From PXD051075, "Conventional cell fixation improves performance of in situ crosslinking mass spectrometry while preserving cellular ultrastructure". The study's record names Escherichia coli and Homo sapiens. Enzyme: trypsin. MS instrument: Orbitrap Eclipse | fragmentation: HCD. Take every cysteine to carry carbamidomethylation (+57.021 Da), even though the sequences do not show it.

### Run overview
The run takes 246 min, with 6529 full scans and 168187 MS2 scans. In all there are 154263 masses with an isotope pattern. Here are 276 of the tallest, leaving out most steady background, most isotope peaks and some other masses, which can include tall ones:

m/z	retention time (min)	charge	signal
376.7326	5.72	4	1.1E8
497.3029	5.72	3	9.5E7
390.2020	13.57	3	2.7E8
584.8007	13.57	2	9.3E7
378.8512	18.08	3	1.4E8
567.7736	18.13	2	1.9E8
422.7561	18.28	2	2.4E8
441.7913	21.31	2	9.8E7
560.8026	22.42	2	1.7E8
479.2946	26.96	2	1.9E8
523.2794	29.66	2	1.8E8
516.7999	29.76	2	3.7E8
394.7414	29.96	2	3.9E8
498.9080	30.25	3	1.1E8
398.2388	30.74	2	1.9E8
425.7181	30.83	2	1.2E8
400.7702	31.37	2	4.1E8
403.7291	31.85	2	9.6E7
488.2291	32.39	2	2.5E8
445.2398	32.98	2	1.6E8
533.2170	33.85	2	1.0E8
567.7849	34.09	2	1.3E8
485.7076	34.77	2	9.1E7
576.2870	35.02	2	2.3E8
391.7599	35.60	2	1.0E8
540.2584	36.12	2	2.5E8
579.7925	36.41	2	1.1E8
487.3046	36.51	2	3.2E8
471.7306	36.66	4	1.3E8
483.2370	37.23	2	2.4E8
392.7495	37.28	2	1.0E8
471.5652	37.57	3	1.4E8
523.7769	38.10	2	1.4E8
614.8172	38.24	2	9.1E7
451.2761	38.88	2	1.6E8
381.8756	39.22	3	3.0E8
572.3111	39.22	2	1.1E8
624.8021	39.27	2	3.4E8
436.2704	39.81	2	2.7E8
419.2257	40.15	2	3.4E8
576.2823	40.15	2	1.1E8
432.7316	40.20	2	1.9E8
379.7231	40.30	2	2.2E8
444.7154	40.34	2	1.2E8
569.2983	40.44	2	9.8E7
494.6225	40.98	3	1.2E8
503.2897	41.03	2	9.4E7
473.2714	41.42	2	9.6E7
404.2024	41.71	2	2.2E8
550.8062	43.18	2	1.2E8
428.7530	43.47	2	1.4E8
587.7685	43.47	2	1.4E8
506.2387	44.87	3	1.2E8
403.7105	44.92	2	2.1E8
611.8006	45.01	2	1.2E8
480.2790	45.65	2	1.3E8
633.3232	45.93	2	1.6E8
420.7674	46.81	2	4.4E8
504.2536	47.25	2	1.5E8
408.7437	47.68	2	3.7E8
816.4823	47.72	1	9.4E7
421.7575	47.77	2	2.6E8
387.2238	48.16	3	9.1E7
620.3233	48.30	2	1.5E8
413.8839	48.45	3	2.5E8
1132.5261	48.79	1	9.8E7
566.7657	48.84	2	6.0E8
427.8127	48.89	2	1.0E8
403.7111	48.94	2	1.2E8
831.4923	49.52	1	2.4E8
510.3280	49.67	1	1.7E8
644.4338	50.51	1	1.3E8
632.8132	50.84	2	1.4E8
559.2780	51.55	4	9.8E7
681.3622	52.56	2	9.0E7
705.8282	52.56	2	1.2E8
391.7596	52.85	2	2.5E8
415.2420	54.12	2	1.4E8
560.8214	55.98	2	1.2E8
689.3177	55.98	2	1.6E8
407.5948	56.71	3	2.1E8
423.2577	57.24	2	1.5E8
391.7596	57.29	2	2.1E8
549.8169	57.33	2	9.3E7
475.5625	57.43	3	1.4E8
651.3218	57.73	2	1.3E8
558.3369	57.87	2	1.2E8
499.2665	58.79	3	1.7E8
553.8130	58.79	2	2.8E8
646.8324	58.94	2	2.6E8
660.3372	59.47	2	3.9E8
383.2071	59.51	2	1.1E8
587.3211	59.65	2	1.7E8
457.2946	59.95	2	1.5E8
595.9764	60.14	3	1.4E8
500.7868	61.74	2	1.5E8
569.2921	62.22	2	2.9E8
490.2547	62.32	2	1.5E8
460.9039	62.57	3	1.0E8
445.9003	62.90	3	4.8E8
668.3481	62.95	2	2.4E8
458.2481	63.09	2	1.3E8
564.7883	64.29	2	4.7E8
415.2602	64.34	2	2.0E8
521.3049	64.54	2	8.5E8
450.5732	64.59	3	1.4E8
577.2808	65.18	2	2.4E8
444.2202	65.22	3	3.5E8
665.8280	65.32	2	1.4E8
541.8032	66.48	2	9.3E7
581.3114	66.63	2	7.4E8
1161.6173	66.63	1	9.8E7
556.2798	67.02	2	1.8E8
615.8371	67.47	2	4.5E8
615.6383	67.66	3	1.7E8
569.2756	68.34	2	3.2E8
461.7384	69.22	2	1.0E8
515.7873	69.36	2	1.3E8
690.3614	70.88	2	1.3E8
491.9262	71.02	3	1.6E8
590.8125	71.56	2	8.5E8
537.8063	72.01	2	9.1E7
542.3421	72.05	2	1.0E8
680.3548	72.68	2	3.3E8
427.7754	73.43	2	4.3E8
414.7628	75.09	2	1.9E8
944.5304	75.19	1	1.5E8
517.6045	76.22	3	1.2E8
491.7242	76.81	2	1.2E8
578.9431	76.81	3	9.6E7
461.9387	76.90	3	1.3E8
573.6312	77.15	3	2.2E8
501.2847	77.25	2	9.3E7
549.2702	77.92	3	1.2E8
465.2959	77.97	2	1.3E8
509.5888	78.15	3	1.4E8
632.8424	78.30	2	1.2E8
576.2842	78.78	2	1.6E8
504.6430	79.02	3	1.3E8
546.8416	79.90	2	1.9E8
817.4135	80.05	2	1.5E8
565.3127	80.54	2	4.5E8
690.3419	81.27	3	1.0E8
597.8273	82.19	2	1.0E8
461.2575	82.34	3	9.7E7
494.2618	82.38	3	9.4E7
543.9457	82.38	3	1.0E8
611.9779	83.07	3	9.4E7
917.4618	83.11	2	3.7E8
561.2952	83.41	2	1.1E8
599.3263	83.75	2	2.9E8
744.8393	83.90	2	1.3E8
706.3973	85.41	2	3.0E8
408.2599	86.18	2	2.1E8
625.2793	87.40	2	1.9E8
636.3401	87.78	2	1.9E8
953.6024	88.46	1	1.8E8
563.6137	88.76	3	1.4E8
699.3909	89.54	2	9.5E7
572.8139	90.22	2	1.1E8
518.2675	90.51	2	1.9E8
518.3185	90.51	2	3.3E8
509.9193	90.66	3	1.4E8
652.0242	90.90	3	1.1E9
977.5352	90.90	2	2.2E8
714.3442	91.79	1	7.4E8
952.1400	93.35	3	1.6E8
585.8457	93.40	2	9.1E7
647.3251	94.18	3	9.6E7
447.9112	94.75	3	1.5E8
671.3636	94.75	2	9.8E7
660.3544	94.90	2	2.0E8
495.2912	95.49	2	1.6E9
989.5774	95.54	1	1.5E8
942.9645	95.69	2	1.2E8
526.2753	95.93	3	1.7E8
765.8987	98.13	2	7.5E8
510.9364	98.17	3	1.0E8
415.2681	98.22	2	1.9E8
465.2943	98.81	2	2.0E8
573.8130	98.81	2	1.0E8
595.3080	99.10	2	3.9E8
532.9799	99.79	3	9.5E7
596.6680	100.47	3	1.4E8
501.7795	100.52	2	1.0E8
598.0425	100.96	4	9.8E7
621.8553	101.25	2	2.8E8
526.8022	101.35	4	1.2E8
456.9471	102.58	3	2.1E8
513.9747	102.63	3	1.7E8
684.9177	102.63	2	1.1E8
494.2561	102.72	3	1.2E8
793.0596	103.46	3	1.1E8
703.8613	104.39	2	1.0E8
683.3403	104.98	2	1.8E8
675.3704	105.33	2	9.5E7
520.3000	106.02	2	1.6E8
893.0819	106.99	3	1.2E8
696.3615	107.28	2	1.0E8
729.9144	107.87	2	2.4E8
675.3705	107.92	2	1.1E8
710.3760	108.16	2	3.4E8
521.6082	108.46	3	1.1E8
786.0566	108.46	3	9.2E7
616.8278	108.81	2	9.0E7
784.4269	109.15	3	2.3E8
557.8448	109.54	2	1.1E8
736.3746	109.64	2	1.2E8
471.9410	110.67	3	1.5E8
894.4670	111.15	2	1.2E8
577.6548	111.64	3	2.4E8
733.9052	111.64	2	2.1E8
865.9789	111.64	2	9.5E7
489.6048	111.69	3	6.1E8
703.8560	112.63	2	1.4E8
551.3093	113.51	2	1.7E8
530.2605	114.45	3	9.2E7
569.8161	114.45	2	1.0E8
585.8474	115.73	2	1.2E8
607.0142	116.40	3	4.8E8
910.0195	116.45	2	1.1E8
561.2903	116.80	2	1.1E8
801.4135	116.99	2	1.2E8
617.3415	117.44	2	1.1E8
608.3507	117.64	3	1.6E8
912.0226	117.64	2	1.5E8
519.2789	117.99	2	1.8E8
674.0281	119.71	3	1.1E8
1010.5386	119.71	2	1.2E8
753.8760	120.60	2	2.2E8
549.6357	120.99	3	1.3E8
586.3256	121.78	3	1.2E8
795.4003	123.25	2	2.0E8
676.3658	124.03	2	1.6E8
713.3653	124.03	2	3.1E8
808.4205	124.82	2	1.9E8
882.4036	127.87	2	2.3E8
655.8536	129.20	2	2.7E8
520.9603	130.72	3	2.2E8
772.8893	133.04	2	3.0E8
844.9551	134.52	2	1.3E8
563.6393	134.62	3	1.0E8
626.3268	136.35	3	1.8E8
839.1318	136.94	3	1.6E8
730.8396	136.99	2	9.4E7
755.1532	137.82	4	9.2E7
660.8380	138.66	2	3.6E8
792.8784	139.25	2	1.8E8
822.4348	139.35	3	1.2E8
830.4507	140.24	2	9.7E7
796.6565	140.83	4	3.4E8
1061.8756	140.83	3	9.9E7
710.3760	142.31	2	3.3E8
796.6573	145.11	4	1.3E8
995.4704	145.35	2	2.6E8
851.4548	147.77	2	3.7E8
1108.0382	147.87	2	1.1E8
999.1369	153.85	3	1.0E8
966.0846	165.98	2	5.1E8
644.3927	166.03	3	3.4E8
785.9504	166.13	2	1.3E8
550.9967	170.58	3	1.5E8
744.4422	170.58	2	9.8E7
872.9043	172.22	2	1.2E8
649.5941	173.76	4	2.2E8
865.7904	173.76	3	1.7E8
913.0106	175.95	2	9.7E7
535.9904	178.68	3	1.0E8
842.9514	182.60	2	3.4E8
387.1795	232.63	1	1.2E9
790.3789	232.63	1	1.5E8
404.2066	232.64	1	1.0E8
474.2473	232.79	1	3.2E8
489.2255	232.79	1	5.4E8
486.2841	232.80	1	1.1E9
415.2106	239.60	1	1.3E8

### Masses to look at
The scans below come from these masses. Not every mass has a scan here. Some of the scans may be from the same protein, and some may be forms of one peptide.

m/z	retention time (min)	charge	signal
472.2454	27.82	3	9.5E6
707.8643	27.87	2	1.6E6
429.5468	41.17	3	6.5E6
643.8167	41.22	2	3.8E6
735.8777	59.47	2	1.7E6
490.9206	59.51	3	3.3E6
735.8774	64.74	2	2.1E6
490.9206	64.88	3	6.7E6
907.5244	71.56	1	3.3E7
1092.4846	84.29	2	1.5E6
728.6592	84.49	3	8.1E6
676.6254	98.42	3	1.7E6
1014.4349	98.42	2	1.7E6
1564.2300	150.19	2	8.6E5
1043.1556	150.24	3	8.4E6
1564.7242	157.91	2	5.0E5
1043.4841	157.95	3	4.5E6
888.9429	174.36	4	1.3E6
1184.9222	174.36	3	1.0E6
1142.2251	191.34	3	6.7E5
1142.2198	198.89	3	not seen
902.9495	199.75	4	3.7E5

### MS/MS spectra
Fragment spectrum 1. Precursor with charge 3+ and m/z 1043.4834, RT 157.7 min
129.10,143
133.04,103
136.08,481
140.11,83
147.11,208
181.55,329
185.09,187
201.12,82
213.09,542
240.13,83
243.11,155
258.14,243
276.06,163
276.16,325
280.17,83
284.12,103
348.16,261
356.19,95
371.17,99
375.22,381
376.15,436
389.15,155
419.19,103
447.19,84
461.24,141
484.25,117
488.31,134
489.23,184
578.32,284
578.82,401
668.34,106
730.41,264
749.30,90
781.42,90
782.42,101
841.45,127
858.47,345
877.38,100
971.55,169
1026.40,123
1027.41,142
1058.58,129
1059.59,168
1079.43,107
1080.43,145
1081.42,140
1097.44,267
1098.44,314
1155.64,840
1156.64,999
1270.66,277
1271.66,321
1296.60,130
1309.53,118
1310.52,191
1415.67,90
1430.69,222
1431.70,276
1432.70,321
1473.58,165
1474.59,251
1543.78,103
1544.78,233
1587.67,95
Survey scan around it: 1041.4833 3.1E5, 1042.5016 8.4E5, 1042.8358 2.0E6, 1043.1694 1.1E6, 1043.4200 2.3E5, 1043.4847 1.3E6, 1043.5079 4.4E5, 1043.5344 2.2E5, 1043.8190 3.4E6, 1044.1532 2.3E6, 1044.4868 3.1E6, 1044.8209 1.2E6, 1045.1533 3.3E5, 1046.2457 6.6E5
First choice: FMN(+0.98)SGQTCVAPDYILCDPSIQNQIVEK (prob. 85%) / FMNSGQ(+0.98)TCVAPDYILCDPSIQNQIVEK (prob. 10%)
These differ only in where the modification sits.
Source protein: Aldehyde dehydrogenase, dimeric NADP-preferring (ALDH3A1, P30838)
Peak identities, taking the likeliest candidate:
129.10: y1-H2O
133.04: immonium C(cam)
136.08: immonium Y
147.11: y1
258.14: y2-H2O
276.16: y2
284.12: int(APD)
356.19: int(IQN)
371.17: int(QNQ)
375.22: y3
376.15: int(PDY)
389.15: int(LCD)
447.19: int(APDY)
484.25: int(IQNQ)
488.31: y4
489.23: int(PDYI)
578.32: y10^2
578.82: y10^2 13C
668.34: int(PSIQNQ)
730.41: y6
841.45: y7-NH3
858.47: y7
971.55: y8
1026.40: b9
1027.41: b9 13C
1058.58: y9
1059.59: y9 13C
1079.43: b10-H2O
1097.44: b10
1098.44: b10 13C
1155.64: y10
1156.64: y10 13C
1270.66: y11
1271.66: y11 13C
1309.53: b12
1430.69: y12
1431.70: y12 13C
1432.70: y12 13C2
1543.78: y13

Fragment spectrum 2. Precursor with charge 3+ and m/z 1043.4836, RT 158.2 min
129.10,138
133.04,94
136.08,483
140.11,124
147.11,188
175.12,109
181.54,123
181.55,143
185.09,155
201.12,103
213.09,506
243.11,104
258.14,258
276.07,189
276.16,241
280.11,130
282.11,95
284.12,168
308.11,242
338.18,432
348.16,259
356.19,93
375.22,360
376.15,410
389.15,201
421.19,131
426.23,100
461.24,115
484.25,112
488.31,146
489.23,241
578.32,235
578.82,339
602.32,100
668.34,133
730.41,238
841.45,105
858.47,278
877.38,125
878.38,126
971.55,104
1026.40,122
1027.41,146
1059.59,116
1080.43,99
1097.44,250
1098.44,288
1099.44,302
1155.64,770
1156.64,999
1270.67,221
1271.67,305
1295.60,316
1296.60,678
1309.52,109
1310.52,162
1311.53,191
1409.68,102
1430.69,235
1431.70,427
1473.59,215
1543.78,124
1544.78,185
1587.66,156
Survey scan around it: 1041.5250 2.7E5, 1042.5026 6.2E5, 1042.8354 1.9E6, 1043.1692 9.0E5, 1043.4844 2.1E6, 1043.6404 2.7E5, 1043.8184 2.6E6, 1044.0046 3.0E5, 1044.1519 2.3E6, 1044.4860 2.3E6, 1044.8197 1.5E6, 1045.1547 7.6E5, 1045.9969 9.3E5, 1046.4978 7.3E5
The same precursor as scan 1. Shared peaks include scan 1's y6, y7, y8, y10, y10^2, y11, y12 and y13.
First choice: FMN(+0.98)SGQTCVAPDYILCDPSIQNQIVEK (prob. 85%) / FMNSGQ(+0.98)TCVAPDYILCDPSIQNQIVEK (prob. 15%)
These differ only in where the modification sits.
Source protein: Aldehyde dehydrogenase, dimeric NADP-preferring (ALDH3A1, P30838)
Peak identities, taking the likeliest candidate:
129.10: y1-H2O
133.04: immonium C(cam)
136.08: immonium Y
147.11: y1
258.14: y2-H2O
276.16: y2
284.12: int(APD)
356.19: int(IQN)
375.22: y3
376.15: int(PDY)
389.15: int(LCD)
426.23: int(PSIQ)
484.25: int(IQNQ)
488.31: y4
489.23: int(PDYI)
578.32: y10^2
602.32: int(PDYIL)
668.34: int(PSIQNQ)
730.41: y6
841.45: y7-NH3
858.47: y7
971.55: y8
1026.40: b9
1027.41: b9 13C
1097.44: b10
1098.44: b10 13C
1099.44: b10 13C2
1155.64: y10
1156.64: y10 13C
1270.67: y11
1271.67: y11 13C
1309.52: b12
1310.52: b12 13C
1311.53: b12 13C2
1430.69: y12
1543.78: y13
1544.78: y13 13C

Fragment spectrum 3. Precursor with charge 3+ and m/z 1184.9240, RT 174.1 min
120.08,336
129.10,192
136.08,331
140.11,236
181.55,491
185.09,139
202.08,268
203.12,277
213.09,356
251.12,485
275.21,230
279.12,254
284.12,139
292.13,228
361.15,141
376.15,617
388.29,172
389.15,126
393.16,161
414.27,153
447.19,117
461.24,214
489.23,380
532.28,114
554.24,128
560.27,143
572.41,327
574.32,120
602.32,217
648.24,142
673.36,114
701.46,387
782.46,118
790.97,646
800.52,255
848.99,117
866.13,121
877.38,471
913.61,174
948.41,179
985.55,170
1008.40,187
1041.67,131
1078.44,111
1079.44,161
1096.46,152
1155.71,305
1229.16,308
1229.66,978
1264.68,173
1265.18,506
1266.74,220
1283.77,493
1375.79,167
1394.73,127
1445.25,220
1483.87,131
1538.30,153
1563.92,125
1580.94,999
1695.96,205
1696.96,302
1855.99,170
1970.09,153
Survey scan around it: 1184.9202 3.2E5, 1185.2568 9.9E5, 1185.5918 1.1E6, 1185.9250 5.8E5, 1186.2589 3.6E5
First choice: FMNSGQTCVAPDYILCDPSIQNQIVEK(+56.03)LKK (prob. 90%)
Source protein: Aldehyde dehydrogenase, dimeric NADP-preferring (ALDH3A1, P30838)
Peak identities:
120.08: immonium F
129.10: y1-H2O
136.08: immonium Y
185.09: int(PS)
202.08: int(NS)
213.09: int(PD)
251.12: a2
275.21: y2
279.12: b2
284.12: int(APD)
361.15: int(TCV)
376.15: int(PDY)
388.29: y3
389.15: int(LCD)
393.16: b3
447.19: int(APDY)
489.23: int(PDYI)
572.41: y4
602.32: int(PDYIL)
648.24: b6-NH3
701.46: y5
782.46: y13-NH3^2
790.97: y13^2
800.52: y6
913.61: y7
1008.40: b9-NH3
1041.67: y8
1078.44: b10-H2O
1079.44: b10-NH3
1096.46: b10
1155.71: y9
1229.16: y20^2
1264.68: y21^2
1265.18: y21^2 13C
1266.74: y10-NH3
1283.77: y10
1483.87: y12
1563.92: y13-NH3
1580.94: y13
1695.96: y14
1696.96: y14 13C
1855.99: y15

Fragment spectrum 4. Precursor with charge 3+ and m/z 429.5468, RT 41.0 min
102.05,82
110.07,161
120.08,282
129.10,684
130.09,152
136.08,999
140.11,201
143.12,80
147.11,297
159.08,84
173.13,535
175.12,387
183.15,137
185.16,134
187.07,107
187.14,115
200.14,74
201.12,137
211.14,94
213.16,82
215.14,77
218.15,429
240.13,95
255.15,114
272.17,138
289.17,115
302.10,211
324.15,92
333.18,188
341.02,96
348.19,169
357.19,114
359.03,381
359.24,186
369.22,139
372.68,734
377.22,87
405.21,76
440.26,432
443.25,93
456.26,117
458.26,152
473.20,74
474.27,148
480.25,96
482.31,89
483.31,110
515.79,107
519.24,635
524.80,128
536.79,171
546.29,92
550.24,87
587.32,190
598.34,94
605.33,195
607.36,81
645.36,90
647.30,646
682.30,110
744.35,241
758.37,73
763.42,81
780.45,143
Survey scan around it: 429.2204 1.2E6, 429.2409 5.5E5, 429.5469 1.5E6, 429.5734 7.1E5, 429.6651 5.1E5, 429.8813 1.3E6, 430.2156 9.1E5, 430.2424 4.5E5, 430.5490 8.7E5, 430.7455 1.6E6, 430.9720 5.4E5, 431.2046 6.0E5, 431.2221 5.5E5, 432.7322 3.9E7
First choice: SLKEFYGEDAK (prob. 99%)
Source protein: Aldehyde dehydrogenase, dimeric NADP-preferring (ALDH3A1, P30838)
Peak identities:
102.05: immonium E
120.08: immonium F
129.10: y1-H2O
130.09: y1-NH3
136.08: immonium Y
147.11: y1
173.13: a2
200.14: y2-H2O
201.12: b2
218.15: y2
302.10: int(GED)
333.18: y3
405.21: int(KEF)
458.26: b4
519.24: y5
587.32: b5-H2O
605.33: b5
682.30: y6

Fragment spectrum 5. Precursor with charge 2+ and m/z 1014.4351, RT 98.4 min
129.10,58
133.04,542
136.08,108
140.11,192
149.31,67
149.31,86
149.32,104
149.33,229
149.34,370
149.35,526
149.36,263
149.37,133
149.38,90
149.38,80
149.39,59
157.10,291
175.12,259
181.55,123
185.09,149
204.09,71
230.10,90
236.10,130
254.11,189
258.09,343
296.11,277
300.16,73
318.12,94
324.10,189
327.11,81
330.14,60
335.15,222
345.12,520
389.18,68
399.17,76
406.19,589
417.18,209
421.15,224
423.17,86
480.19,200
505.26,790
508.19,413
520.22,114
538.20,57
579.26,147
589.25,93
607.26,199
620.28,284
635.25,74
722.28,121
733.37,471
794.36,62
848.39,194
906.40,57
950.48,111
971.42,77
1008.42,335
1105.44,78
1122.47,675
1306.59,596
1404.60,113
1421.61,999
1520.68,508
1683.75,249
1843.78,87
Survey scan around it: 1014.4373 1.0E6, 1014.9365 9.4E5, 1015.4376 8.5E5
First choice: SPCYVDK(+56.03)NCDLDVACR (prob. 90%)
Source protein: Aldehyde dehydrogenase, dimeric NADP-preferring (ALDH3A1, P30838)
Peak identities:
133.04: immonium C(cam)
136.08: immonium Y
157.10: a2
175.12: y1
185.09: b2
230.10: int(PC-CO)
258.09: int(PC)
296.11: int(CY-CO)
300.16: int(DK(+56.03))
318.12: y2-NH3
324.10: int(CY)
327.11: b3-H2O
335.15: y2
345.12: b3
406.19: y3
421.15: int(PCY)
423.17: int(CYV)
480.19: a4
505.26: y4
508.19: b4
520.22: int(PCYV)
538.20: int(CYVD)
579.26: a5
589.25: b5-H2O
607.26: b5
620.28: y5
635.25: int(PCYVD)
722.28: b6
733.37: y6
848.39: y7
906.40: b7
1008.42: y8
1105.44: y9-NH3
1122.47: y9
1306.59: y10
1404.60: y11-NH3
1421.61: y11
1520.68: y12
1683.75: y13
1843.78: y14

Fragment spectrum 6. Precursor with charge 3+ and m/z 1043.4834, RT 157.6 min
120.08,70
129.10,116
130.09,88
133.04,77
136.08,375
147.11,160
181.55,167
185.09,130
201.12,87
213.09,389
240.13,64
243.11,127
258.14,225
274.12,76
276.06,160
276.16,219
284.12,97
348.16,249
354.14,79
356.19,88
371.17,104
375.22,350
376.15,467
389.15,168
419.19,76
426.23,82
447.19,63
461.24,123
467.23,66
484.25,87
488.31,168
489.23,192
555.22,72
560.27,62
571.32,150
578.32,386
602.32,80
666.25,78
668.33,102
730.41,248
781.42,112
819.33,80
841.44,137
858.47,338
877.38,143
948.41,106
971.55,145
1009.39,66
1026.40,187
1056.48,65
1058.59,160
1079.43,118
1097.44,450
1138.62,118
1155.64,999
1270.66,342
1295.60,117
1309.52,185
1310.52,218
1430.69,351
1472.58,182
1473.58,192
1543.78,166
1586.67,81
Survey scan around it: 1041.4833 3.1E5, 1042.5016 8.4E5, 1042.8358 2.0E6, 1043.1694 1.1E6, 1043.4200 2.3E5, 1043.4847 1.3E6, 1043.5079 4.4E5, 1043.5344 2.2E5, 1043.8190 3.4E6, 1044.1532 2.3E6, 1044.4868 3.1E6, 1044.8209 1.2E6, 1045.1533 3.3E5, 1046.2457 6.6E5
The same precursor as scan 1 and at about the same time. Shared peaks include scan 1's y7, y8, y9, y10, y10^2, y11, y12 and y13.
First choice: FMN(+0.98)SGQTCVAPDYILCDPSIQNQIVEK (prob. 80%) / FMNSGQ(+0.98)TCVAPDYILCDPSIQNQIVEK (prob. 10%)
These differ only in where the modification sits.
Source protein: Aldehyde dehydrogenase, dimeric NADP-preferring (ALDH3A1, P30838)
Peak identities, taking the likeliest candidate:
120.08: immonium F
129.10: y1-H2O
130.09: y1-NH3
133.04: immonium C(cam)
136.08: immonium Y
147.11: y1
185.09: int(PS)
201.12: int(SI)
213.09: int(PD)
243.11: int(QN)
258.14: y2-H2O
274.12: int(LC)
276.06: int(CD)
276.16: y2
284.12: int(APD)
356.19: int(IQN)
371.17: int(QNQ)
375.22: y3
376.15: int(PDY)
389.15: int(LCD)
426.23: int(PSIQ)
447.19: int(APDY)
484.25: int(IQNQ)
488.31: y4
489.23: int(PDYI)
578.32: y10^2
602.32: int(PDYIL)
666.25: b6
668.33: int(PSIQNQ)
730.41: y6
841.44: y7-NH3
858.47: y7
971.55: y8
1026.40: b9
1058.59: y9
1079.43: b10-H2O
1097.44: b10
1138.62: y10-NH3
1155.64: y10
1270.66: y11
1309.52: b12
1310.52: b12 13C
1430.69: y12
1472.58: b13
1473.58: b13 13C
1543.78: y13

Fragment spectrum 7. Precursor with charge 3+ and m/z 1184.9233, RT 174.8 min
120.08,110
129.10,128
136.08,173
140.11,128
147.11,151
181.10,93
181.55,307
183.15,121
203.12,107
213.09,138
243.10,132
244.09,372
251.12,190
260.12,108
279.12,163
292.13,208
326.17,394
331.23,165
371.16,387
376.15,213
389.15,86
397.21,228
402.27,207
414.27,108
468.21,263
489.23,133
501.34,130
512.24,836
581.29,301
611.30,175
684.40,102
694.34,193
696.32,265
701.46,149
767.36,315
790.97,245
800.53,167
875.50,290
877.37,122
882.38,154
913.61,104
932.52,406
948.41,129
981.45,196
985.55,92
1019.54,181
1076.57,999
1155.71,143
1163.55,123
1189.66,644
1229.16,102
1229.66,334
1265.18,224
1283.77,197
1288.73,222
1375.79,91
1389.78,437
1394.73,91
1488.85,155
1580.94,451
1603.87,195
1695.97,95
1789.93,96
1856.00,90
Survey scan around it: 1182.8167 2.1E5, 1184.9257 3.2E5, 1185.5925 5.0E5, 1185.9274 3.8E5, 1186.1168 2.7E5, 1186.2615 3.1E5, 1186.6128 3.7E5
First choice: FMNSGQTCVAPDYILCDPSIQNQIVEKLK(+56.03)K (prob. 35%)
Source protein: Aldehyde dehydrogenase, dimeric NADP-preferring (ALDH3A1, P30838), if the peptide is right
Peak identities:
120.08: immonium F
129.10: y1-H2O
136.08: immonium Y
147.11: y1
251.12: a2
279.12: b2
331.23: y2
701.46: y5
790.97: y13^2
800.53: y6
913.61: y7
1155.71: y9
1229.16: y20^2
1283.77: y10
1580.94: y13
1695.97: y14
1856.00: y15

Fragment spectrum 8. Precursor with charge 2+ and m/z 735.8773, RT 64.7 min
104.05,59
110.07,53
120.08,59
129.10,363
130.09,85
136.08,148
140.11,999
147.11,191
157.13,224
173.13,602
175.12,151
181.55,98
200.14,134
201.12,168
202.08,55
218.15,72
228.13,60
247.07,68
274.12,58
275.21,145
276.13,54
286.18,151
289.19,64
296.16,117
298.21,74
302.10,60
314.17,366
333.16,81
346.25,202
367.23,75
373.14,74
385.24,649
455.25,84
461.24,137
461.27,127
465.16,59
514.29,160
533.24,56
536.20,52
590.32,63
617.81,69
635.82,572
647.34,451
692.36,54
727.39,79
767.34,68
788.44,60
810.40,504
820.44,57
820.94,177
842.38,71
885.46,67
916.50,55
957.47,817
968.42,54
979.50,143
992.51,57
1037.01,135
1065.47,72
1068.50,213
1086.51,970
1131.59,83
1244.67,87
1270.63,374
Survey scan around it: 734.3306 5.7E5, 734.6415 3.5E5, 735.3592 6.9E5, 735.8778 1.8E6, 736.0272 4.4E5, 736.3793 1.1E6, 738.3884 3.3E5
First choice: SLK(+56.03)EFYGEDAKK (prob. 90%)
Source protein: Aldehyde dehydrogenase, dimeric NADP-preferring (ALDH3A1, P30838)
Peak identities:
120.08: immonium F
129.10: y1-H2O
130.09: y1-NH3
136.08: immonium Y
147.11: y1
173.13: a2
200.14: int(AK)
201.12: b2
275.21: y2
286.18: int(K(+56.03)E-CO)
296.16: int(K(+56.03)E-H2O)
298.21: int(LK(+56.03))
302.10: int(GED)
314.17: int(K(+56.03)E)
346.25: y3
367.23: b3-H2O
373.14: int(GEDA)
385.24: b3
461.24: int(K(+56.03)EF)
461.27: y4
465.16: int(YGED)
514.29: b4
590.32: y5
635.82: y10^2
647.34: y6
692.36: y11^2
810.40: y7
957.47: y8
1068.50: y9-H2O
1086.51: y9
1270.63: y10

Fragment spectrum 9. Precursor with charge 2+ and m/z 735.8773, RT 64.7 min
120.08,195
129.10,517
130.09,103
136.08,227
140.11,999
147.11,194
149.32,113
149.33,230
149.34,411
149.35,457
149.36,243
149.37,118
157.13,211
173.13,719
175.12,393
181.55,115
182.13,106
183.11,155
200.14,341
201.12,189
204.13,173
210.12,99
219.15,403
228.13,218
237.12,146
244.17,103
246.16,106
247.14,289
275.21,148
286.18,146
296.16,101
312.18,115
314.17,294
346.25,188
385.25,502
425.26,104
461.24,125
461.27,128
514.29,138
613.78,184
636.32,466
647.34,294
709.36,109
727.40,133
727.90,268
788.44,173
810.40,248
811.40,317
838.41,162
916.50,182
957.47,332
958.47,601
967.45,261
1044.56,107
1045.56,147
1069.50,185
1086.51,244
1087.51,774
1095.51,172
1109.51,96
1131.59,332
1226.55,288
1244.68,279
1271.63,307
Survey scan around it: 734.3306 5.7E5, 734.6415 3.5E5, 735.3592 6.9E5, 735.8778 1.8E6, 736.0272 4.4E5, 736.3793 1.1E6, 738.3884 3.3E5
Same precursor as scan 8 and at about the same time. Shared peaks include scan 8's y1, y2, y3, y4, y6, y7, y8 and y9.
First choice: SLK(+56.03)EFYGEDAKK (prob. 90%)
Source protein: Aldehyde dehydrogenase, dimeric NADP-preferring (ALDH3A1, P30838)
Peak identities:
120.08: immonium F
129.10: y1-H2O
130.09: y1-NH3
136.08: immonium Y
147.11: y1
173.13: a2
183.11: b2-H2O
201.12: b2
275.21: y2
346.25: y3
385.25: b3
461.24: int(K(+56.03)EF)
461.27: y4
514.29: b4
647.34: y6
810.40: y7
957.47: y8
1086.51: y9

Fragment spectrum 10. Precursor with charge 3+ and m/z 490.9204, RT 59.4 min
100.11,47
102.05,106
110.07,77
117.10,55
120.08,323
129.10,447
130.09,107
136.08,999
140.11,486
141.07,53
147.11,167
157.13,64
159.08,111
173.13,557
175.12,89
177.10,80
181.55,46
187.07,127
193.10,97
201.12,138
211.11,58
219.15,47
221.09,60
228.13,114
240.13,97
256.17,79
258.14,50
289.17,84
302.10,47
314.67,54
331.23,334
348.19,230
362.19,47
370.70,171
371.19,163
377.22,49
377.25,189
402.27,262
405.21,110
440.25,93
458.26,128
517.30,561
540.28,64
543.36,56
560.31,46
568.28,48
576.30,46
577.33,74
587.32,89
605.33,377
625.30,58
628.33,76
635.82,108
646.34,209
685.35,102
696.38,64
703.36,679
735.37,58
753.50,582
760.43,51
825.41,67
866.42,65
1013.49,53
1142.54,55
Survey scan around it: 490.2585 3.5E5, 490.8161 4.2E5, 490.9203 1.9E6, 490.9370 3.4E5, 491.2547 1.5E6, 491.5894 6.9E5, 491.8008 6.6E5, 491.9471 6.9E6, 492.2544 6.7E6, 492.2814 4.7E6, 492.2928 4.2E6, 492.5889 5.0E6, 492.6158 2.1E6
Same neutral mass as scan 8, in a different charge state, but 5 min earlier. A modification may sit on another residue here, which would move the fragments between the two sites. Shared peaks include that scan's b2, y1 and y10^2.
First choice: SLKEFYGEDAK(+56.03)K (prob. 90%)
Source protein: Aldehyde dehydrogenase, dimeric NADP-preferring (ALDH3A1, P30838)
Peak identities:
102.05: immonium E
120.08: immonium F
129.10: y1-H2O
130.09: y1-NH3
136.08: immonium Y
147.11: y1
159.08: int(GE-CO)
173.13: a2
187.07: int(GE)
193.10: int(YG-CO)
201.12: b2
221.09: int(YG)
240.13: int(KE-H2O)
256.17: int(AK(+56.03))
258.14: int(KE)
302.10: int(GED)
314.67: y5-H2O^2
331.23: y2
371.19: int(DAK(+56.03))
402.27: y3
405.21: int(KEF)
440.25: b4-H2O
458.26: b4
517.30: y4
568.28: int(KEFY)
577.33: a5
587.32: b5-H2O
605.33: b5
628.33: y5-H2O
635.82: y10^2
646.34: y5
685.35: y6-H2O
703.36: y6
825.41: b7
866.42: y7
1013.49: y8
1142.54: y9

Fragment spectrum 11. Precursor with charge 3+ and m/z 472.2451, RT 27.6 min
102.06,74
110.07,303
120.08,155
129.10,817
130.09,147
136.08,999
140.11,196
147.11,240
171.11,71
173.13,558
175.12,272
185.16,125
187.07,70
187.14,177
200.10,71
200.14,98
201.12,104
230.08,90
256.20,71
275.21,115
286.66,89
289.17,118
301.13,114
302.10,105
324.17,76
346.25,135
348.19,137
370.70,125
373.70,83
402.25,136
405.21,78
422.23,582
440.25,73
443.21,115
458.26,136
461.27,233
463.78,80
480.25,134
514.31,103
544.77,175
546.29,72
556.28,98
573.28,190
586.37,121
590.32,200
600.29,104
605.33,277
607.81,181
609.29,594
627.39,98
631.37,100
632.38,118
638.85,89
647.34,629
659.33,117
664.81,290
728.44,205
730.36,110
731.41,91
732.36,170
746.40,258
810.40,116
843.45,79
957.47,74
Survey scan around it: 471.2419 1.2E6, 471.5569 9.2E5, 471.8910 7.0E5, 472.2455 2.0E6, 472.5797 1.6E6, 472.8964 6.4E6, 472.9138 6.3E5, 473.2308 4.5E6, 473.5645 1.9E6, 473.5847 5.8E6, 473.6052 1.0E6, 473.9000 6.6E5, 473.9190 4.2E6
Against scan 10, this peptide measures about 56.03 Da lighter. The peaks in common include that scan's b2, b4, b5 and y1. Moved by the same mass: scan 10's y2 to 275.21, y3 to 346.25, y4 to 461.27, y5 to 590.32, y6 to 647.34.
First choice: SLKEFYGEDAKK (prob. 99%)
Source protein: Aldehyde dehydrogenase, dimeric NADP-preferring (ALDH3A1, P30838)
Peak identities:
102.06: immonium E
120.08: immonium F
129.10: y1-H2O
130.09: y1-NH3
136.08: immonium Y
147.11: y1
173.13: a2
201.12: b2
275.21: y2
286.66: y5-H2O^2
302.10: int(GED)
324.17: y6^2
346.25: y3
405.21: int(KEF)
440.25: b4-H2O
458.26: b4
461.27: y4
590.32: y5
605.33: b5
607.81: y10^2
647.34: y6
810.40: y7
957.47: y8

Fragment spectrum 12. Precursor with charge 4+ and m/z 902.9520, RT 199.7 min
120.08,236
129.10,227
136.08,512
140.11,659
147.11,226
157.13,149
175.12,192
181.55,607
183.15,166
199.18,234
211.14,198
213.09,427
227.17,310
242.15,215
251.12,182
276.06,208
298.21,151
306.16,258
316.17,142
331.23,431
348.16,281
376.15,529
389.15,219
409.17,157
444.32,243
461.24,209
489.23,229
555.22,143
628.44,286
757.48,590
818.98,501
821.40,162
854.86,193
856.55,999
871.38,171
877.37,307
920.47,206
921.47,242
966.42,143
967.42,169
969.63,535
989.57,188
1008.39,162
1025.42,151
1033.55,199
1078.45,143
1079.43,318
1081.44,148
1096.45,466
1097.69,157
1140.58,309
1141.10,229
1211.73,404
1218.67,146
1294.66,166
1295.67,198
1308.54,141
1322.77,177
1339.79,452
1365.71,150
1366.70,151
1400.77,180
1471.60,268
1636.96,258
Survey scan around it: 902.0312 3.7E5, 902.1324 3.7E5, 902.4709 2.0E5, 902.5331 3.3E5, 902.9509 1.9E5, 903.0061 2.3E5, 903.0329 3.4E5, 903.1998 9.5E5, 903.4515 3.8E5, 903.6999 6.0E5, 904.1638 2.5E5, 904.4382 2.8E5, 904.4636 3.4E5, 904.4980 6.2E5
Relative to scan 3, the neutral mass is about 56.03 Da heavier. Shared peaks include that scan's b10. Moved by the same mass: that scan's y2 to 331.23, y3 to 444.32, y4 to 628.44, y5 to 757.48, y6 to 856.55.
First choice: FMNSGQTCVAPDYILCDPSIQNQIVEK(+56.03)LK(+56.03)K (prob. 90%)
Source protein: Aldehyde dehydrogenase, dimeric NADP-preferring (ALDH3A1, P30838)
Peak identities:
120.08: immonium F
129.10: y1-H2O
136.08: immonium Y
147.11: y1
199.18: int(IL-CO)
213.09: int(PD)
227.17: int(IL)
242.15: int(IQ)
251.12: a2
276.06: int(CD)
298.21: int(K(+56.03)L)
331.23: y2
376.15: int(PDY)
389.15: int(LCD)
444.32: y3
489.23: int(PDYI)
628.44: y4
757.48: y5
818.98: y13^2
856.55: y6
969.63: y7
1008.39: b9-NH3
1025.42: b9
1078.45: b10-H2O
1079.43: b10-NH3
1096.45: b10
1097.69: y8
1211.73: y9
1308.54: b12
1322.77: y10-NH3
1339.79: y10
1471.60: b13
1636.96: y13

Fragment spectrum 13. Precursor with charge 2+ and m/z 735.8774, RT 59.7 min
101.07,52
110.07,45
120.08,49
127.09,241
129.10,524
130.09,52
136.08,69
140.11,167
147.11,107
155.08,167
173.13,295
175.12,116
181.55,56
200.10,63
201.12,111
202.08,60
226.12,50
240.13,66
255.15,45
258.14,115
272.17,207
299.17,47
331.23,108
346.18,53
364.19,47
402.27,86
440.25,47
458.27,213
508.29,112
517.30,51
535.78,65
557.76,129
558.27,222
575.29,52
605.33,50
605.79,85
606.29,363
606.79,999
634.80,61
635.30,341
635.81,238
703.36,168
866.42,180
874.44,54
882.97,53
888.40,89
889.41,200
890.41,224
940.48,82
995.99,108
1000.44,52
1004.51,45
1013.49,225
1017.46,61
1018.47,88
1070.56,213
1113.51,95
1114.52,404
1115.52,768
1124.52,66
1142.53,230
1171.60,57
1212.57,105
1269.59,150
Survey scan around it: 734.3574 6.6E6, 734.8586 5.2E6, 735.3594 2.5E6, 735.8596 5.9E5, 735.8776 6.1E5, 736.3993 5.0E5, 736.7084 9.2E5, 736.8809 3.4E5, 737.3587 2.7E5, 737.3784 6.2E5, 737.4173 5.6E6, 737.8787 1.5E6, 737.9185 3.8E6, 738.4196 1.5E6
The same neutral mass as scan 10, in a different charge state and at about the same time. Shared peaks include that scan's y1, y2, y3, y4, y6, y7, y8 and y9.
First choice: SLKEFYGEDAK(+56.03)K (prob. 90%)
Source protein: Aldehyde dehydrogenase, dimeric NADP-preferring (ALDH3A1, P30838)
Peak identities:
120.08: immonium F
129.10: y1-H2O
130.09: y1-NH3
136.08: immonium Y
147.11: y1
173.13: a2
201.12: b2
331.23: y2
402.27: y3
440.25: b4-H2O
458.27: b4
517.30: y4
605.33: b5
703.36: y6
866.42: y7
1013.49: y8
1124.52: y9-H2O
1142.53: y9

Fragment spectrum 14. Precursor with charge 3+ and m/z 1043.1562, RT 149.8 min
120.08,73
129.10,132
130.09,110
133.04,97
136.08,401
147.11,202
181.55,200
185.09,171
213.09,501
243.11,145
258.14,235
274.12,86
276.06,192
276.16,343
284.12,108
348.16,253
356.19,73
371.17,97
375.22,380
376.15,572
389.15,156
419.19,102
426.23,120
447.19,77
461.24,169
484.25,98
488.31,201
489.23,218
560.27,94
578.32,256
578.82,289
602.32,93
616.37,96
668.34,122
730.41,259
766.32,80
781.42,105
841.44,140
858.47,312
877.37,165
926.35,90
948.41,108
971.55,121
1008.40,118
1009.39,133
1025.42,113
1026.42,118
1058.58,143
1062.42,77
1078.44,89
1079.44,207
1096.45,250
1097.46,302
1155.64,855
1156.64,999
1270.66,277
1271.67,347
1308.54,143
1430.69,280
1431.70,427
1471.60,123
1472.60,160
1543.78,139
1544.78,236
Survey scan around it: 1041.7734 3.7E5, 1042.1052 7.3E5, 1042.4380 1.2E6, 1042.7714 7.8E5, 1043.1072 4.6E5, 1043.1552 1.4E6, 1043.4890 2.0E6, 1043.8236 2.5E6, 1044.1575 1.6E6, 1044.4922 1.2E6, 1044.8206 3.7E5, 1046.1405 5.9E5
Compared with scan 1, this peptide measures about 0.98 Da lighter. The peaks in common include that scan's y7, y8, y9, y10, y10^2, y11, y12 and y13. Moved by the same mass: that scan's b9 to 1025.42, b10 to 1096.45, b12 to 1308.54.
First choice: FMNSGQTCVAPDYILCDPSIQNQIVEK (prob. 99%)
Source protein: Aldehyde dehydrogenase, dimeric NADP-preferring (ALDH3A1, P30838)
Peak identities:
120.08: immonium F
129.10: y1-H2O
130.09: y1-NH3
133.04: immonium C(cam)
136.08: immonium Y
147.11: y1
185.09: int(PS)
213.09: int(PD)
243.11: int(QN)
258.14: y2-H2O
274.12: int(LC)
276.06: int(CD)
276.16: y2
284.12: int(APD)
356.19: int(IQN)
371.17: int(QNQ)
375.22: y3
376.15: int(PDY)
389.15: int(LCD)
426.23: int(PSIQ)
447.19: int(APDY)
484.25: int(IQNQ)
488.31: y4
489.23: int(PDYI)
578.32: y10^2
578.82: y10^2 13C
602.32: int(PDYIL)
616.37: y5
668.34: int(PSIQNQ)
730.41: y6
766.32: b7
841.44: y7-NH3
858.47: y7
926.35: b8
971.55: y8
1008.40: b9-NH3
1009.39: b9-NH3 13C
1025.42: b9
1026.42: b9 13C
1058.58: y9
1078.44: b10-H2O
1079.44: b10-NH3
1096.45: b10
1097.46: b10 13C
1155.64: y10
1156.64: y10 13C
1270.66: y11
1271.67: y11 13C
1308.54: b12
1430.69: y12
1431.70: y12 13C
1471.60: b13
1472.60: b13 13C
1543.78: y13
1544.78: y13 13C

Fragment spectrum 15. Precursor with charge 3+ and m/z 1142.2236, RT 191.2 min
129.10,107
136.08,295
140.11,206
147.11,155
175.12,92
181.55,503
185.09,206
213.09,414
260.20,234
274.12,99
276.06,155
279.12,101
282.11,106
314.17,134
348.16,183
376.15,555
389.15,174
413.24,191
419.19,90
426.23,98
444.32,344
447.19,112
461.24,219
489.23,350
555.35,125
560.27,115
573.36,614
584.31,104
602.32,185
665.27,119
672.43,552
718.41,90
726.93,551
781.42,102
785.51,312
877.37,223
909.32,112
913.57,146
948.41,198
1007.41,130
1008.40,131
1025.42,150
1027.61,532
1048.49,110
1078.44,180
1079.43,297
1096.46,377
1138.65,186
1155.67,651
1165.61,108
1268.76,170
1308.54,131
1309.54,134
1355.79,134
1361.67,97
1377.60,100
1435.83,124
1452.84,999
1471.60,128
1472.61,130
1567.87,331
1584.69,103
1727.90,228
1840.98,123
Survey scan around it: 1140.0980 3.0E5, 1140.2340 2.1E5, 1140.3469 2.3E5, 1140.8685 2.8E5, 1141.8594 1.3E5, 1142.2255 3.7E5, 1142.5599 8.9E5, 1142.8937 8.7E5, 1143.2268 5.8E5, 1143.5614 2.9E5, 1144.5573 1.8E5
Compared with scan 3, this peptide measures about 128.10 Da lighter. Shared peaks include that scan's b2 and b10. Shifted by that mass: that scan's y3 to 260.20 (y2 here), y4 to 444.32 (y3 here), y5 to 573.36 (y4 here), y6 to 672.43 (y5 here), y7 to 785.51 (y6 here).
First choice: FMNSGQTCVAPDYILCDPSIQNQIVEK(+56.03)LK (prob. 90%)
Source protein: Aldehyde dehydrogenase, dimeric NADP-preferring (ALDH3A1, P30838)
Peak identities:
129.10: y1-H2O
136.08: immonium Y
147.11: y1
185.09: int(PS)
213.09: int(PD)
260.20: y2
274.12: int(LC)
276.06: int(CD)
279.12: b2
314.17: int(EK(+56.03))
376.15: int(PDY)
389.15: int(LCD)
413.24: int(VEK(+56.03))
426.23: int(PSIQ)
444.32: y3
447.19: int(APDY)
489.23: int(PDYI)
555.35: y4-H2O
573.36: y4
602.32: int(PDYIL)
665.27: b6
672.43: y5
718.41: y12-NH3^2
726.93: y12^2
785.51: y6
909.32: b8-NH3
913.57: y7
1007.41: b9-H2O
1008.40: b9-NH3
1025.42: b9
1027.61: y8
1078.44: b10-H2O
1079.43: b10-NH3
1096.46: b10
1138.65: y9-NH3
1155.67: y9
1268.76: y10
1308.54: b12
1309.54: b12 13C
1355.79: y11
1452.84: y12
1471.60: b13
1472.61: b13 13C
1567.87: y13
1584.69: b14
1727.90: y14
1840.98: y15

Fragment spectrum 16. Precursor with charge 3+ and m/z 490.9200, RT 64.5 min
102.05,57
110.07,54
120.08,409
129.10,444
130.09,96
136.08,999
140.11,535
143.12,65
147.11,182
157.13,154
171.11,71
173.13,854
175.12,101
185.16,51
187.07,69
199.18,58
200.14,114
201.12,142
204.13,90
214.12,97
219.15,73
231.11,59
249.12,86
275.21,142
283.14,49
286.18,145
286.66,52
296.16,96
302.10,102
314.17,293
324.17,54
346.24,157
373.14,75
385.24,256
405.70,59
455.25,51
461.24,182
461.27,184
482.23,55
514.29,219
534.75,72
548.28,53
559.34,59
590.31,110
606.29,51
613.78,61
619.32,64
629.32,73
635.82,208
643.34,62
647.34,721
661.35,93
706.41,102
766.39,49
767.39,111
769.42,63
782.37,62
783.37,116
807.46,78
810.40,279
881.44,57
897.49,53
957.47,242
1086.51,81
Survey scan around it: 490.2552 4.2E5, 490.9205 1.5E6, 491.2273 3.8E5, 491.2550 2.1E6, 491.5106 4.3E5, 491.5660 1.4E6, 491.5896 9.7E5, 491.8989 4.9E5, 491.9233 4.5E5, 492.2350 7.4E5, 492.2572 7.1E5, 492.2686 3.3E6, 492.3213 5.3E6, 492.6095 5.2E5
Same precursor as scan 10, but 5 min later. A modification may sit on another residue here, which would move the fragments between the two sites. Recurring here: scan 10's b2, y1 and y10^2.
First choice: SLK(+56.03)EFYGEDAKK (prob. 90%)
Source protein: Aldehyde dehydrogenase, dimeric NADP-preferring (ALDH3A1, P30838)
Peak identities:
102.05: immonium E
120.08: immonium F
129.10: y1-H2O
130.09: y1-NH3
136.08: immonium Y
147.11: y1
173.13: a2
187.07: int(GE)
200.14: int(AK)
201.12: b2
275.21: y2
286.18: int(K(+56.03)E-CO)
286.66: y5-H2O^2
296.16: int(K(+56.03)E-H2O)
302.10: int(GED)
314.17: int(K(+56.03)E)
324.17: y6^2
346.24: y3
373.14: int(GEDA)
385.24: b3
405.70: y7^2
461.24: int(K(+56.03)EF)
461.27: y4
514.29: b4
534.75: y9-H2O^2
590.31: y5
629.32: y6-H2O
635.82: y10^2
643.34: b5-H2O
647.34: y6
661.35: b5
810.40: y7
881.44: b7
957.47: y8
1086.51: y9

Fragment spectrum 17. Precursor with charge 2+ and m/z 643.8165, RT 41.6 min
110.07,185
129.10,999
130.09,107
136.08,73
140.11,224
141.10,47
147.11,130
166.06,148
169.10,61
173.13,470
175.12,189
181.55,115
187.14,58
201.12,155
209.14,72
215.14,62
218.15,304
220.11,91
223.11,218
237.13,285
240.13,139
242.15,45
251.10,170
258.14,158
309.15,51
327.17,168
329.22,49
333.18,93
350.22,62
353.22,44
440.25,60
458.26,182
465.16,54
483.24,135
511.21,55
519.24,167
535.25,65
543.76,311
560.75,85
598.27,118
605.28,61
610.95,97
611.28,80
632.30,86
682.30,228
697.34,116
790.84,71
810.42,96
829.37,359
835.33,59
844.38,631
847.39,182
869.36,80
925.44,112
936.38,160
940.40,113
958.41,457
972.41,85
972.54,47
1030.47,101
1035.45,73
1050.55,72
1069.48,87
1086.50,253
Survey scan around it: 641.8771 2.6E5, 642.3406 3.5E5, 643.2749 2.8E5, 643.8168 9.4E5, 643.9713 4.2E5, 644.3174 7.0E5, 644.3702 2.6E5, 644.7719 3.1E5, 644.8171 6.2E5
The same neutral mass as scan 4, at another charge. Shared peaks include scan 4's b2, b4, y1, y2, y3, y5 and y6.
First choice: SLKEFYGEDAK (prob. 99%)
Source protein: Aldehyde dehydrogenase, dimeric NADP-preferring (ALDH3A1, P30838)
Peak identities:
129.10: y1-H2O
130.09: y1-NH3
136.08: immonium Y
147.11: y1
173.13: a2
201.12: b2
218.15: y2
329.22: b3
333.18: y3
440.25: b4-H2O
458.26: b4
465.16: int(YGED)
519.24: y5
535.25: b9^2
543.76: y9^2
682.30: y6
829.37: y7
940.40: y8-H2O
958.41: y8
1069.48: b9
1086.50: y9

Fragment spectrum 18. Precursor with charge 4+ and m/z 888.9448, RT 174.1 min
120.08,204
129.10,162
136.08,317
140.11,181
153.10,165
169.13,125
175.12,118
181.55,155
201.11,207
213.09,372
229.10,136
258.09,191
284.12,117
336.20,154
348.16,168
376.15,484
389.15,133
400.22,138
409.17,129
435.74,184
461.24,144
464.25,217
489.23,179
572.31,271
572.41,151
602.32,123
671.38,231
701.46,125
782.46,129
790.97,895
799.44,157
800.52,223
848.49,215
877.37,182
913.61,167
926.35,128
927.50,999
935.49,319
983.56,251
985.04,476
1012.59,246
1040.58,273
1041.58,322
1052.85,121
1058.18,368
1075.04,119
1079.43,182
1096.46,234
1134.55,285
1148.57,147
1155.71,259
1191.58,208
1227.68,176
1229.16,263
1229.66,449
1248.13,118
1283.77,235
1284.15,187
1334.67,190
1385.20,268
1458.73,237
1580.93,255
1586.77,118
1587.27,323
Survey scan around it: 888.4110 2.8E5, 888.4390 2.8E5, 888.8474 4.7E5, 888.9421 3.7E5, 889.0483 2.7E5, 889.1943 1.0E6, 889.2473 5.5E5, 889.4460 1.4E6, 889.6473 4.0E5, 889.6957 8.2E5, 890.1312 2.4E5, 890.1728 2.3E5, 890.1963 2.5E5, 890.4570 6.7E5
First choice: FMNSGQTCVAPDYILCDPSIQNQIVEKLK(+56.03)K (prob. 20%) / FMNSGQTCVAPDYILCDPSIQNQIVEK(+56.03)LKK (prob. 20%)
These differ only in where the modification sits.
Source protein: Aldehyde dehydrogenase, dimeric NADP-preferring (ALDH3A1, P30838), if the peptide is right
Peak identities, taking the likeliest candidate:
120.08: immonium F
129.10: y1-H2O
136.08: immonium Y
284.12: int(APD)
376.15: int(PDY)
389.15: int(LCD)
489.23: int(PDYI)
572.41: y4
602.32: int(PDYIL)
701.46: y5
782.46: y13-NH3^2
790.97: y13^2
800.52: y6
848.49: y14^2
913.61: y7
926.35: b8
985.04: y16^2
1041.58: y17^2
1079.43: b10-NH3
1096.46: b10
1155.71: y9
1229.16: y20^2
1229.66: y20^2 13C
1283.77: y10
1580.93: y13

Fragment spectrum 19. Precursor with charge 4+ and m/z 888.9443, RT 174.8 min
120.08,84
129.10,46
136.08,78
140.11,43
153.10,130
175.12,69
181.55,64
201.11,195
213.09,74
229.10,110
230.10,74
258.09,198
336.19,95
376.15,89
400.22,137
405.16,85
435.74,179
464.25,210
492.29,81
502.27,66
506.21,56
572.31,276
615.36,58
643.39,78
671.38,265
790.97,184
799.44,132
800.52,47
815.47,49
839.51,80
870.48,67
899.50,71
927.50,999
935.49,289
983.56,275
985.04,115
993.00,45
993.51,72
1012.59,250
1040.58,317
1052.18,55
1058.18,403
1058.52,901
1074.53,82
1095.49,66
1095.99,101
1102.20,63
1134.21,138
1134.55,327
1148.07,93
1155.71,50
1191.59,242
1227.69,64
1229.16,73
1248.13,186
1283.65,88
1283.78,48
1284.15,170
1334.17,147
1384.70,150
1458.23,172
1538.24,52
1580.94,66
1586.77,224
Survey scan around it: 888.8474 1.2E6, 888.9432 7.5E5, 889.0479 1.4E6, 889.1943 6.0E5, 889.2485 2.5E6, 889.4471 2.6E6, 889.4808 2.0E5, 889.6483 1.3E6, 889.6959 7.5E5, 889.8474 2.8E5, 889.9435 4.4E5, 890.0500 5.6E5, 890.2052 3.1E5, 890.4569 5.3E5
First choice: FMNSGQTCVAPDYILCDPSIQNQIVEKLK(+56.03)K (prob. 20%) / FMNSGQTCVAPDYILCDPSIQNQIVEK(+56.03)LKK (prob. 15%)
These differ only in where the modification sits.
Source protein: Aldehyde dehydrogenase, dimeric NADP-preferring (ALDH3A1, P30838), if the peptide is right
Peak identities, taking the likeliest candidate:
120.08: immonium F
129.10: y1-H2O
136.08: immonium Y
790.97: y13^2
800.52: y6
985.04: y16^2
1155.71: y9
1229.16: y20^2
1283.78: y10
1580.94: y13

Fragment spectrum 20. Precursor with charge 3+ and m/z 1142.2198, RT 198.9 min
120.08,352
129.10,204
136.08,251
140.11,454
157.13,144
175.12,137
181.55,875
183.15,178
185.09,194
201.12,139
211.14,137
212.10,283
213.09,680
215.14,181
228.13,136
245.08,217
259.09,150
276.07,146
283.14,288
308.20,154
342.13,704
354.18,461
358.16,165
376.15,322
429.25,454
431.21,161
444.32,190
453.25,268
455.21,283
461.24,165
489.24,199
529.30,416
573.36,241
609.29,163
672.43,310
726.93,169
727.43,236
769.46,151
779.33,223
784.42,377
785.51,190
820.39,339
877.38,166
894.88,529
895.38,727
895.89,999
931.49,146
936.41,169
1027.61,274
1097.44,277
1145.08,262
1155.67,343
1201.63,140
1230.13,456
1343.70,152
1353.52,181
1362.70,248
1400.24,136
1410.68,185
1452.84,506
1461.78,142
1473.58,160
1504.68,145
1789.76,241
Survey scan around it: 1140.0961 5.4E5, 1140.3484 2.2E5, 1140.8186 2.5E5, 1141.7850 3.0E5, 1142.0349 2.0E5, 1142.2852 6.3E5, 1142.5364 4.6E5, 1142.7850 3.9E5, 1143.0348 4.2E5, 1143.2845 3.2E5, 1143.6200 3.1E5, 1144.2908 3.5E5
First choice: FMNSGQTCVAPDYILCDPSIQNQIVEKLK(+56.03) (prob. 35%)
Source protein: Aldehyde dehydrogenase, dimeric NADP-preferring (ALDH3A1, P30838), if the peptide is right
Peak identities:
120.08: immonium F
136.08: immonium Y
444.32: y3
573.36: y4
672.43: y5
726.93: y12^2
727.43: y12^2 13C
785.51: y6
1027.61: y8
1155.67: y9
1452.84: y12

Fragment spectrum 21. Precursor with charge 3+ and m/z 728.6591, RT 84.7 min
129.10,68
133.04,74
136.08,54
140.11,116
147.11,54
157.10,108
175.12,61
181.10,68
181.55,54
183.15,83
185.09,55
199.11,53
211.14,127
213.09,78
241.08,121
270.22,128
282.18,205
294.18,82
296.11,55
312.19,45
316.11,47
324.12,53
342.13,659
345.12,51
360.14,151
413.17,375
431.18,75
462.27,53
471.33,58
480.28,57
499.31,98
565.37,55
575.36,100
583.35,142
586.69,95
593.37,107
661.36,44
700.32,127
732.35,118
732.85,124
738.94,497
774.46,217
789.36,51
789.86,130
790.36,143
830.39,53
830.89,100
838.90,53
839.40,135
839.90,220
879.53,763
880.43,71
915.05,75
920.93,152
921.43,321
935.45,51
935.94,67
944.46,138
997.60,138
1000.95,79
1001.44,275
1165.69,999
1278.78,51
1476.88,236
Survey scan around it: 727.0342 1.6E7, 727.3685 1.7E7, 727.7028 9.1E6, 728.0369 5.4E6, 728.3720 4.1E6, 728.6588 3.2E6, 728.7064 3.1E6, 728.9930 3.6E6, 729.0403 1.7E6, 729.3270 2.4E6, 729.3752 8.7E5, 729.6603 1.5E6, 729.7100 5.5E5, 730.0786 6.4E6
First choice: SPCYVDK(+56.03)NCDLDVACRR (prob. 35%)
Source protein: Aldehyde dehydrogenase, dimeric NADP-preferring (ALDH3A1, P30838), if the peptide is right
Peak identities:
133.04: immonium C(cam)
136.08: immonium Y
157.10: a2
175.12: y1
185.09: b2
345.12: b3
661.36: y5
789.36: y12^2
838.90: y13^2

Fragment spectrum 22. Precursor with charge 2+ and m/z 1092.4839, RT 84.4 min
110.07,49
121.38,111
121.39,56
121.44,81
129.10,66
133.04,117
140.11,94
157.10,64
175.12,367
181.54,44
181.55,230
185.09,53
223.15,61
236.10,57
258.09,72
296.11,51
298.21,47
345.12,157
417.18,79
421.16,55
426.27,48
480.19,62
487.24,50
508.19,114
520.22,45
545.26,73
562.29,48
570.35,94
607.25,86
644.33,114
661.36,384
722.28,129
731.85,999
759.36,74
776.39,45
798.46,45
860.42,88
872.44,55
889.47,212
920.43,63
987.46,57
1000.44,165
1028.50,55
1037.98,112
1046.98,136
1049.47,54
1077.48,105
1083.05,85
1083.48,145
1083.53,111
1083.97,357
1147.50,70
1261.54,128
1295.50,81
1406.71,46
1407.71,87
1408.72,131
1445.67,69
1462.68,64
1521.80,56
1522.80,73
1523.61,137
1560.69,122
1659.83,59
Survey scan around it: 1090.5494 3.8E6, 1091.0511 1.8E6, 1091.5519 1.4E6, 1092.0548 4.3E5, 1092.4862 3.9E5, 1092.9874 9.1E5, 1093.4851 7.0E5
Relative to scan 5, the neutral mass is about 156.10 Da heavier. Shared peaks include scan 5's b2, b3, b4, b5, b6 and y1. Shifted by that mass: scan 5's y3 to 562.29 (y4 here), y4 to 661.36 (y5 here), y5 to 776.39 (y6 here), y6 to 889.47 (y7 here), y10 to 1462.68 (y11 here).
First choice: SPCYVDK(+56.03)NCDLDVACRR (prob. 90%)
Source protein: Aldehyde dehydrogenase, dimeric NADP-preferring (ALDH3A1, P30838)
Peak identities:
133.04: immonium C(cam)
157.10: a2
175.12: y1
185.09: b2
258.09: int(PC)
345.12: b3
421.16: int(PCY)
480.19: a4
487.24: int(VACR)
508.19: b4
520.22: int(PCYV)
545.26: y4-NH3
562.29: y4
607.25: b5
644.33: y5-NH3
661.36: y5
722.28: b6
731.85: y11^2
759.36: y6-NH3
776.39: y6
872.44: y7-NH3
889.47: y7
920.43: y14^2
987.46: y8-NH3
1000.44: y15^2
1083.48: prec-H2O^2
1083.97: prec-NH3^2
1147.50: y9-NH3
1261.54: y10-NH3
1295.50: b10
1445.67: y11-NH3
1462.68: y11
1523.61: b12
1560.69: y12-NH3

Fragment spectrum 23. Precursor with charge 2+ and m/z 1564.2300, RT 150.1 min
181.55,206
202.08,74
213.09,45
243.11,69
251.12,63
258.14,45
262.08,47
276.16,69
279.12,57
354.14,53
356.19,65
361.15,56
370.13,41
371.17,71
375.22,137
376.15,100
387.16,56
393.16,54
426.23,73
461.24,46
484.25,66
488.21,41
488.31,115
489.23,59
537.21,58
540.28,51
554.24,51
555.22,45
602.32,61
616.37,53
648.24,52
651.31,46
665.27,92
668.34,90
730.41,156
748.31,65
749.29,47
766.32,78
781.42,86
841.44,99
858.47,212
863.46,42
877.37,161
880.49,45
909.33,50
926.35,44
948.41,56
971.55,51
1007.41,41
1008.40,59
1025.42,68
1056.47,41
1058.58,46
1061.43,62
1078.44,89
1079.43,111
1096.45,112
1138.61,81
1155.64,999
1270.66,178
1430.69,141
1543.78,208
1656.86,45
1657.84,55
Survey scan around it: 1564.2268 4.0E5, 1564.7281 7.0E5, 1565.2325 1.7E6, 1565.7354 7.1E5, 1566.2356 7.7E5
The same neutral mass as scan 14, in a different charge state and at about the same time. Shared peaks include that scan's y6, y7, y8, y9, y10, y11, y12 and y13.
First choice: FMNSGQTCVAPDYILCDPSIQNQIVEK (prob. 99%)
Source protein: Aldehyde dehydrogenase, dimeric NADP-preferring (ALDH3A1, P30838)
Peak identities:
202.08: int(NS)
213.09: int(PD)
243.11: int(QN)
251.12: a2
258.14: y2-H2O
262.08: int(TC)
276.16: y2
279.12: b2
356.19: int(IQN)
361.15: int(TCV)
371.17: int(QNQ)
375.22: y3
376.15: int(PDY)
387.16: int(NSGQ)
393.16: b3
426.23: int(PSIQ)
484.25: int(IQNQ)
488.31: y4
489.23: int(PDYI)
537.21: b5
540.28: int(PSIQN)
602.32: int(PDYIL)
616.37: y5
648.24: b6-NH3
665.27: b6
668.34: int(PSIQNQ)
730.41: y6
748.31: b7-H2O
749.29: b7-NH3
766.32: b7
841.44: y7-NH3
858.47: y7
909.33: b8-NH3
926.35: b8
971.55: y8
1007.41: b9-H2O
1008.40: b9-NH3
1025.42: b9
1058.58: y9
1078.44: b10-H2O
1079.43: b10-NH3
1096.45: b10
1138.61: y10-NH3
1155.64: y10
1270.66: y11
1430.69: y12
1543.78: y13
1656.86: y14

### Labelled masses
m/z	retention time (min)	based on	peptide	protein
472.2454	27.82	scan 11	SLKEFYGEDAKK	ALDH3A1
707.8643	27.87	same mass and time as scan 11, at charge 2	SLKEFYGEDAKK	ALDH3A1
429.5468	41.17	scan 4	SLKEFYGEDAK	ALDH3A1
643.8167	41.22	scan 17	SLKEFYGEDAK	ALDH3A1
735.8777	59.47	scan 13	SLKEFYGEDAK(+56.03)K	ALDH3A1
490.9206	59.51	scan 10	SLKEFYGEDAK(+56.03)K	ALDH3A1
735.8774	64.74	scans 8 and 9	SLK(+56.03)EFYGEDAKK	ALDH3A1
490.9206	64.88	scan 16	SLK(+56.03)EFYGEDAKK	ALDH3A1
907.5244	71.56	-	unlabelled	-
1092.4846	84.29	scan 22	SPCYVDK(+56.03)NCDLDVACRR	ALDH3A1
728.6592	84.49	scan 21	SPCYVDK(+56.03)NCDLDVACRR (only a guess)	ALDH3A1, if the peptide is right
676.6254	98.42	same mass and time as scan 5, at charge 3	SPCYVDK(+56.03)NCDLDVACR	ALDH3A1
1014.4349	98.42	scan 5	SPCYVDK(+56.03)NCDLDVACR	ALDH3A1
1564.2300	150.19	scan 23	FMNSGQTCVAPDYILCDPSIQNQIVEK	ALDH3A1
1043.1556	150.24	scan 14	FMNSGQTCVAPDYILCDPSIQNQIVEK	ALDH3A1
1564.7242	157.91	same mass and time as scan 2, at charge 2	FMN(+0.98)SGQTCVAPDYILCDPSIQNQIVEK (site uncertain)	ALDH3A1
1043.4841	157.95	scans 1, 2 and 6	FMN(+0.98)SGQTCVAPDYILCDPSIQNQIVEK (site uncertain)	ALDH3A1
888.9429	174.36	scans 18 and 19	FMNSGQTCVAPDYILCDPSIQNQIVEKLK(+56.03)K (only a guess)	ALDH3A1, if the peptide is right
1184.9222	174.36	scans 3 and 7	FMNSGQTCVAPDYILCDPSIQNQIVEK(+56.03)LKK	ALDH3A1
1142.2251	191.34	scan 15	FMNSGQTCVAPDYILCDPSIQNQIVEK(+56.03)LK	ALDH3A1
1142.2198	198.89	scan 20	FMNSGQTCVAPDYILCDPSIQNQIVEKLK(+56.03) (only a guess)	ALDH3A1, if the peptide is right
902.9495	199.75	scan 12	FMNSGQTCVAPDYILCDPSIQNQIVEK(+56.03)LK(+56.03)K	ALDH3A1

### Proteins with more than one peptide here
- Scans 1, 2, 3, 4, 5, 6, 8, 9, 10, 11, 12, 13, 14, 15, 16, 17, 22 and 23: 7 peptides of Aldehyde dehydrogenase, dimeric NADP-preferring (ALDH3A1, P30838). These scans cover residues 215-231 and 237-278 of its 453 residues. Scans 7, 18, 19, 20 and 21 may belong here too.